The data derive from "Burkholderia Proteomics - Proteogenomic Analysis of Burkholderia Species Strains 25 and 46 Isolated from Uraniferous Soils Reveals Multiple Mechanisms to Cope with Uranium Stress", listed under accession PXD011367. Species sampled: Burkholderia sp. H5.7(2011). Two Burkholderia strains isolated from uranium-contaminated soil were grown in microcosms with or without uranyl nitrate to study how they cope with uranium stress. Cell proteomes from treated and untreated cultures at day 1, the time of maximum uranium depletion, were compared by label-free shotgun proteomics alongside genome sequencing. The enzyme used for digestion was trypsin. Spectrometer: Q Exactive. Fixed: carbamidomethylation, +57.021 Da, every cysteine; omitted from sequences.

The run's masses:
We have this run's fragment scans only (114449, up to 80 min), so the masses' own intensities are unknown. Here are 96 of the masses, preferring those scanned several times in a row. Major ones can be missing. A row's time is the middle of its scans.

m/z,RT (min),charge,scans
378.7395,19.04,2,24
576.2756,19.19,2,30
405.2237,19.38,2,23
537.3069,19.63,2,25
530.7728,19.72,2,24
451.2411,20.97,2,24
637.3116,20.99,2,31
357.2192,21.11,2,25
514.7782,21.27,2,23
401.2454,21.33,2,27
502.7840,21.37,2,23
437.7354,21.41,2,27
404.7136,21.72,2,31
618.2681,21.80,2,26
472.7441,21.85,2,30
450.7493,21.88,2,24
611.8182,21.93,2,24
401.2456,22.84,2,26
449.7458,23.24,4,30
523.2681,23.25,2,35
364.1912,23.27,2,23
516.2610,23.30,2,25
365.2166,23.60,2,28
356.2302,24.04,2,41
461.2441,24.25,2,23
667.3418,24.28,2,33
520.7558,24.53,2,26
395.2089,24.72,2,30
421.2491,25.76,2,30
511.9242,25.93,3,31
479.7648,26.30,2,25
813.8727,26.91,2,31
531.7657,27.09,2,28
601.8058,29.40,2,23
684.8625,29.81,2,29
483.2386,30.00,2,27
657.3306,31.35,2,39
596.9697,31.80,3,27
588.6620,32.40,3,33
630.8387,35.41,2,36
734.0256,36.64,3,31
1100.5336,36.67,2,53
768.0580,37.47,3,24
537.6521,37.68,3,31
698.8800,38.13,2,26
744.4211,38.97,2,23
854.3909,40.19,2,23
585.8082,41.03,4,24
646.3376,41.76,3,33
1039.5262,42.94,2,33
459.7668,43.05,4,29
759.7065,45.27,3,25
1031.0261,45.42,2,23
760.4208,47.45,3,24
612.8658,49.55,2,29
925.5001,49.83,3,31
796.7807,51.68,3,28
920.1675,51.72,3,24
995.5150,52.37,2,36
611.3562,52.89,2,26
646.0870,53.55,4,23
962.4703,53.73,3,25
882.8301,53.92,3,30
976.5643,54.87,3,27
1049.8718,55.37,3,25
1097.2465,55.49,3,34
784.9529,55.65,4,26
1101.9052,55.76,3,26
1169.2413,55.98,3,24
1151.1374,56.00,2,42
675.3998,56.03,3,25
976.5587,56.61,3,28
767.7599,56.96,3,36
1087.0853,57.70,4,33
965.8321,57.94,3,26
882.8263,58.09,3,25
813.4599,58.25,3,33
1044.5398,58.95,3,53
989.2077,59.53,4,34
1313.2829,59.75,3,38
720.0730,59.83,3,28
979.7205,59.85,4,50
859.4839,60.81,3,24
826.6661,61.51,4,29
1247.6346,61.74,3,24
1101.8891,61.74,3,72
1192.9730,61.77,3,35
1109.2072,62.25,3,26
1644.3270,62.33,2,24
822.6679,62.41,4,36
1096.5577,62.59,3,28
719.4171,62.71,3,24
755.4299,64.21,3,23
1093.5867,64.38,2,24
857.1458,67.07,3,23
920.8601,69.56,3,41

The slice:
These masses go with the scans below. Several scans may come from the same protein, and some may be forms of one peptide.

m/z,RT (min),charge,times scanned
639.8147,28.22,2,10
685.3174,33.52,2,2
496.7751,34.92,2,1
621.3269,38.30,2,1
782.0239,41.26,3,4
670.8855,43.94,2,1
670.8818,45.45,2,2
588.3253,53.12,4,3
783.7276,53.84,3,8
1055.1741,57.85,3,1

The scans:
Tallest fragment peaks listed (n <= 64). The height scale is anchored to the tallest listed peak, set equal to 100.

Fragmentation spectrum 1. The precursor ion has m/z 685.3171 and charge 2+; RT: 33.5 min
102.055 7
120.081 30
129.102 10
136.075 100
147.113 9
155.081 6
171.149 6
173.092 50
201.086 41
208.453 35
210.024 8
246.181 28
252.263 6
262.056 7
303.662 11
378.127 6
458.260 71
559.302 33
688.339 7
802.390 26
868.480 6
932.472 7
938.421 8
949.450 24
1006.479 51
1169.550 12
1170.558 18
Suggested sequence: AEYGFNETPDVK
Certainty: very strong
Peak annotations:
- 136.075: immonium Y
- 458.260: y4
- 1006.479: y9
- 173.092: a2
- 201.086: b2
- 559.302: y5
- 120.081: immonium F
- 246.181: y2
- 802.390: y7
- 949.450: y8
- 1169.550: y10
- 129.102: y1-H2O
- 147.113: y1
- 688.339: y6
- 102.055: immonium E

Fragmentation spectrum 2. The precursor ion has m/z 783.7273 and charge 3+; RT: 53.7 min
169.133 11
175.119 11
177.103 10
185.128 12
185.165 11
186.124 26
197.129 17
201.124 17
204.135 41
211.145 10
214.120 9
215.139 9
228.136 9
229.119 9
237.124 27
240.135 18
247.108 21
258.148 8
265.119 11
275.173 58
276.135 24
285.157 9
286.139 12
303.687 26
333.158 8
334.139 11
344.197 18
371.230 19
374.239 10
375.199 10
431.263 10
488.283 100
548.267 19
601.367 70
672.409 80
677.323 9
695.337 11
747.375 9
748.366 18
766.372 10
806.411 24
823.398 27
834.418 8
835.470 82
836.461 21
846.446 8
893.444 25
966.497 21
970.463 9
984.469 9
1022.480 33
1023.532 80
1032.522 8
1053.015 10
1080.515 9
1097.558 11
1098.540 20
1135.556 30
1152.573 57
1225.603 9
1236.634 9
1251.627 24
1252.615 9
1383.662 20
Suggested sequence: none found

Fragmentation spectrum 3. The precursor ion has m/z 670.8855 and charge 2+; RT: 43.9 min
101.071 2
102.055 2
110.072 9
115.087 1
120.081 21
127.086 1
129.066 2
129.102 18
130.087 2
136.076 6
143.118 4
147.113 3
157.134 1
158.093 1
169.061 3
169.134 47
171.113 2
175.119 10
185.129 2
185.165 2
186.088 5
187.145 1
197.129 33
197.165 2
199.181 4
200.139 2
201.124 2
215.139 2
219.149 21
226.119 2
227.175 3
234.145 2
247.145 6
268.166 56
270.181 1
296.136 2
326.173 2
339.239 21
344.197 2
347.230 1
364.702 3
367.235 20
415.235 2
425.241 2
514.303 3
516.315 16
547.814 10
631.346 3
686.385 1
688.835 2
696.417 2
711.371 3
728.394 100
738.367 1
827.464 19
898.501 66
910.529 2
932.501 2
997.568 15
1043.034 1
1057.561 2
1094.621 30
Suggested sequence: FVPVAVPDIVER
Certainty: very strong
Peak annotations:
- 728.394: y6
- 898.501: y8
- 268.166: int(PVA)
- 169.134: int(VP-CO)
- 197.129: int(VP)
- 1094.621: y10
- 219.149: a2
- 120.081: immonium F
- 367.235: int(VPVA)
- 827.464: y7
- 516.315: y4
- 997.568: y9
- 547.814: y10 2+
- 175.119: y1
- 247.145: b2
- 143.118: int(VA-CO)
- 514.303: b5
- 631.346: y5
- 711.371: y6-NH3
- 364.702: y6 2+
- 344.197: b3
- 171.113: int(VA)
- 326.173: int(PDI)
- 102.055: immonium E
- 425.241: int(VPDI)
- 158.093: y1-NH3
- 270.181: int(VAV)

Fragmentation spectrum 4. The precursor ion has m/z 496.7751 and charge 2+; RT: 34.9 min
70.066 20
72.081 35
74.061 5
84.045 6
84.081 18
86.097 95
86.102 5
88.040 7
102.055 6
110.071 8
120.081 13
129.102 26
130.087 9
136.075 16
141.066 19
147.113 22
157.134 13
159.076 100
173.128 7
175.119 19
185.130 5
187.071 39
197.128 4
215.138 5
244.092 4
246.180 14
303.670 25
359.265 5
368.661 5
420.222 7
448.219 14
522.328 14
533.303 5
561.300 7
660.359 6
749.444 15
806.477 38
Suggested sequence: DAGGGLYIVK
Certainty: very strong
Peak annotations:
- 159.076: a2
- 86.097: immonium L/I
- 187.071: b2
- 806.477: y8
- 72.081: immonium V
- 129.102: y1-H2O
- 147.113: y1
- 84.081: immonium K-NH3
- 136.075: immonium Y
- 246.180: y2
- 522.328: y4
- 130.087: y1-NH3
- 88.040: a1
- 359.265: y3
- 244.092: b3

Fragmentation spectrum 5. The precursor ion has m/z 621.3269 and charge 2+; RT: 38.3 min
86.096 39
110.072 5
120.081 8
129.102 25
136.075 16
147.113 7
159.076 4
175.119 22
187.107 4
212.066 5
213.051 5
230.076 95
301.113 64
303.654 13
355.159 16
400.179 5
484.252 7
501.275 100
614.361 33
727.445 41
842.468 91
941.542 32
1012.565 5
Suggested sequence: DNAVDLLPASAR
Certainty: very strong
Peak annotations:
- 501.275: y5
- 230.076: b2
- 842.468: y8
- 301.113: b3
- 727.445: y7
- 86.096: immonium L/I
- 614.361: y6
- 941.542: y9
- 175.119: y1
- 484.252: y5-NH3
- 1012.565: y10
- 400.179: b4
- 213.051: b2-NH3
- 212.066: b2-H2O
- 159.076: int(AS)

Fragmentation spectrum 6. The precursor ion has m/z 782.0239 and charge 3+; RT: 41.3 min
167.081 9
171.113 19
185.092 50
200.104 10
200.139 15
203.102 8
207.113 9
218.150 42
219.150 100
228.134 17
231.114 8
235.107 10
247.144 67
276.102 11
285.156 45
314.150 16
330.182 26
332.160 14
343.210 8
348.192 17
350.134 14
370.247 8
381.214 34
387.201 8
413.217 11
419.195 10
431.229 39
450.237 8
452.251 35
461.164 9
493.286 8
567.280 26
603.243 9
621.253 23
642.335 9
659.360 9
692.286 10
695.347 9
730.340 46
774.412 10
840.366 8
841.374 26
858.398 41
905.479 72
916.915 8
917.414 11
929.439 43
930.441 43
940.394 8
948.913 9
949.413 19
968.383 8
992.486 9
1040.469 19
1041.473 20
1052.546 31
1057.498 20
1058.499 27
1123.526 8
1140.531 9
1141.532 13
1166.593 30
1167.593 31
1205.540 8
Suggested sequence: no peptide assigned

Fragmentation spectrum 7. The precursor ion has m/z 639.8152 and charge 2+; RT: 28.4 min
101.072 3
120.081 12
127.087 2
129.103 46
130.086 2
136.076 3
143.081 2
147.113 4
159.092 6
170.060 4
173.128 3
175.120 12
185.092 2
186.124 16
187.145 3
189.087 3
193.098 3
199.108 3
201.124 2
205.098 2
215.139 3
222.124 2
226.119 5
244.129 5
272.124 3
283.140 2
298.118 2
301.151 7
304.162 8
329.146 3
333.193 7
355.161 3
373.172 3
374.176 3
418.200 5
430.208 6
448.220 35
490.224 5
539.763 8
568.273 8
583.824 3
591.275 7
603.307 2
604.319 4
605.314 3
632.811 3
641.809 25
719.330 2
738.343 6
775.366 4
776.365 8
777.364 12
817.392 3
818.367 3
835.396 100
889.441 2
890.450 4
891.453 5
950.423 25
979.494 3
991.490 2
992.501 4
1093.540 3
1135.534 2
Suggested sequence: none found

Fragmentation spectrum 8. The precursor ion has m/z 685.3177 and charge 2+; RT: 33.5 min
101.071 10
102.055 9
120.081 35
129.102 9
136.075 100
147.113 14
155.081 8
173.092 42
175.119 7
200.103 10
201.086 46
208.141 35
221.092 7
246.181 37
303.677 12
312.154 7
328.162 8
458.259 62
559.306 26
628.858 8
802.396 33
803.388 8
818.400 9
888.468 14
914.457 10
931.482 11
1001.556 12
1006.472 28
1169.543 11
Same precursor as scan 1 and at about the same time. Shared peaks include scan 1's b2, y1, y2, y4, y5, y7, y9 and y10.
Suggested sequence: AEYGFNETPDVK
Certainty: very strong
Peak annotations:
- 136.075: immonium Y
- 458.259: y4
- 201.086: b2
- 173.092: a2
- 246.181: y2
- 120.081: immonium F
- 802.396: y7
- 1006.472: y9
- 559.306: y5
- 147.113: y1
- 1169.543: y10
- 102.055: immonium E
- 129.102: y1-H2O
- 221.092: int(YG)
- 312.154: int(PDV)

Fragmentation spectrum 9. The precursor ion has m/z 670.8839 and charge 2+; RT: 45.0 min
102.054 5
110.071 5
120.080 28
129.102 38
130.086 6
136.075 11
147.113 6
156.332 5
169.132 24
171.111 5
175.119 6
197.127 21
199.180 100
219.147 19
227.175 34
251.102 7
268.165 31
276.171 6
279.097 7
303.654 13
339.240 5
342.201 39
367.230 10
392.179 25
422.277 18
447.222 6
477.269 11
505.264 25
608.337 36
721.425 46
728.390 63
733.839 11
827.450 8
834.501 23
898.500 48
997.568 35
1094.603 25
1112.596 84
The same precursor as scan 3. Shared peaks include that scan's y1, y6, y7, y8, y9 and y10.
Suggested sequence: FVPVAVPDIVER
Certainty: very strong
Peak annotations:
- 728.390: y6
- 898.500: y8
- 997.568: y9
- 268.165: int(PVA)
- 120.080: immonium F
- 1094.603: y10
- 219.147: a2
- 367.230: int(VPVA)
- 827.450: y7
- 175.119: y1
- 102.054: immonium E
Likely interfering peptide: IIDYIIGEFKK (2+), giving y1 147.113, b2 227.175, b3 342.201, y3 422.277, b4 505.264, y5 608.337, y6 721.425, y7 834.501, y9 1112.596

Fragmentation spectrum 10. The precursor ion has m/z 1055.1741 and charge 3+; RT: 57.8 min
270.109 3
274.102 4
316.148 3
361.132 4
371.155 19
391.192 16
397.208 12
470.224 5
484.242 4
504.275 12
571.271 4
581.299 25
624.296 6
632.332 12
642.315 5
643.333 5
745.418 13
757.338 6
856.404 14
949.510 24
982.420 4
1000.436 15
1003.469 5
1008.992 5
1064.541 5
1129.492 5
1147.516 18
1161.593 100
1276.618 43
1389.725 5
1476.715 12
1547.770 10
Suggested sequence: GDASPLSDGWFPTGDVATIDPDGFLQITDR
Certainty: strong
Peak annotations:
- 1161.593: y10
- 1276.618: y11
- 581.299: y10 2+
- 949.510: y8
- 371.155: int(DASP)
- 391.192: y3
- 745.418: y6
- 504.275: y4
- 632.332: y5
- 1064.541: y9
- 1389.725: y12
- 470.224: int(PLSDG)
- 274.102: int(DAS)
- 316.148: int(LSD)
- 270.109: int(PDG)

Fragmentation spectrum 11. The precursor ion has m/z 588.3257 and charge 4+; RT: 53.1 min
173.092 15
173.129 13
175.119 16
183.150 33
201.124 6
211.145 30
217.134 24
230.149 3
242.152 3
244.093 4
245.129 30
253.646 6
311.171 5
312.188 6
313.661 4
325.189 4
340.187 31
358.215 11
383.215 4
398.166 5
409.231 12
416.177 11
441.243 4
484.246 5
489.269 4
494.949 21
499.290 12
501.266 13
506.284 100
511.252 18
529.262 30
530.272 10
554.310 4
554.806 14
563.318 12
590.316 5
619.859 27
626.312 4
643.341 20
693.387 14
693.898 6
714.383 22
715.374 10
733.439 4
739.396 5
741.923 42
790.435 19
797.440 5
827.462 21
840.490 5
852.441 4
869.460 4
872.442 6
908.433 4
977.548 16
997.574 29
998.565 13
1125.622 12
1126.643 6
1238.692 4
Suggested sequence: TAADGIPLEPFLQGLLAHPPHR
Certainty: very strong
Peak annotations:
- 506.284: y4
- 741.923: y13 2+
- 183.150: int(IP-CO)
- 340.187: int(PLE)
- 529.262: b6
- 245.129: y4-NH3 2+
- 211.145: int(IP)
- 997.574: y9
- 619.859: y11 2+
- 714.383: y6
- 827.462: y7
- 494.949: y13 3+
- 643.341: y5
- 511.252: b6-H2O
- 175.119: y1
- 173.092: b2
- 554.806: y10-NH3 2+
- 693.387: y12 2+
- 501.266: a6
- 409.231: y3
- 1125.622: y10
- 499.290: y9 2+
- 563.318: y10 2+
- 416.177: b5
- 358.215: int(PFL)
- 253.646: y4 2+
- 797.440: y14-H2O 2+
- 739.396: b8
- 398.166: b5-H2O
- 626.312: b7
- 313.661: y5-NH3 2+
- 244.093: int(ADG)
- 242.152: int(LQ)

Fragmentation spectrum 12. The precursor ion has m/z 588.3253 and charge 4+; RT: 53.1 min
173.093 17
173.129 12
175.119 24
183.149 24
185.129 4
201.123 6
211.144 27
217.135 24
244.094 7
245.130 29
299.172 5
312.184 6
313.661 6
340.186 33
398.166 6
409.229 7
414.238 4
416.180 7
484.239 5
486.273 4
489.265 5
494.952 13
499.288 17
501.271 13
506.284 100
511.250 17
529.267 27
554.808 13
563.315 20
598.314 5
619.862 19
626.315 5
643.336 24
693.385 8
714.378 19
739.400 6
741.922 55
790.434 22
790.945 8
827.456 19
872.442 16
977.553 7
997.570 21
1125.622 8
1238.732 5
Same precursor as scan 11 and at about the same time. Recurring here: that scan's y9, y9 2+, y10, y10 2+, y11 2+, y12 2+, y13 2+ and y13 3+.
Suggested sequence: TAADGIPLEPFLQGLLAHPPHR
Certainty: very strong
Peak annotations:
- 506.284: y4
- 741.922: y13 2+
- 340.186: int(PLE)
- 245.130: y4-NH3 2+
- 529.267: b6
- 211.144: int(IP)
- 643.336: y5
- 175.119: y1
- 183.149: int(IP-CO)
- 997.570: y9
- 563.315: y10 2+
- 827.456: y7
- 619.862: y11 2+
- 714.378: y6
- 499.288: y9 2+
- 173.093: b2
- 511.250: b6-H2O
- 554.808: y10-NH3 2+
- 494.952: y13 3+
- 501.271: a6
- 1125.622: y10
- 693.385: y12 2+
- 416.180: b5
- 409.229: y3
- 244.094: int(ADG)
- 313.661: y5-NH3 2+
- 312.184: y2
- 739.400: b8
- 398.166: b5-H2O
- 299.172: int(LQG)
- 1238.732: y11
- 489.265: y4-NH3
- 626.315: b7
- 486.273: int(PFLQ)
- 185.129: int(LA)
- 414.238: y7 2+

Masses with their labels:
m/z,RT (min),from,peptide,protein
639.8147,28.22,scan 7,unlabelled,-
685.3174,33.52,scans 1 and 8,AEYGFNETPDVK,kup
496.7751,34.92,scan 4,DAGGGLYIVK,kup
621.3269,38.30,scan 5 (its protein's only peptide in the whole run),DNAVDLLPASAR,aqpZ (rests on one peptide)
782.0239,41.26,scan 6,unlabelled,-
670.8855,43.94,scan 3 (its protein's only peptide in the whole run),FVPVAVPDIVER,3-ketoacyl-ACP synthase (A0A1R1JAV7) (rests on one peptide)
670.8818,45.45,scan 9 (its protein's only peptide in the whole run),FVPVAVPDIVER,3-ketoacyl-ACP synthase (A0A1R1JAV7) (rests on one peptide)
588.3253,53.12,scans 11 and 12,TAADGIPLEPFLQGLLAHPPHR,kup
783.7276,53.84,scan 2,unlabelled,-
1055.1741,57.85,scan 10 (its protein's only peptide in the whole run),GDASPLSDGWFPTGDVATIDPDGFLQITDR,Long-chain fatty acid--CoA ligase (A0A2S8IGS7) (rests on one peptide)

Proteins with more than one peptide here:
- Scans 1, 4, 8, 11 and 12: 3 peptides of Probable potassium transport system protein Kup (kup, A0AAE8NM69, Burkholderia cepacia). These scans cover residues 504-525 and 581-602 of its 676 residues.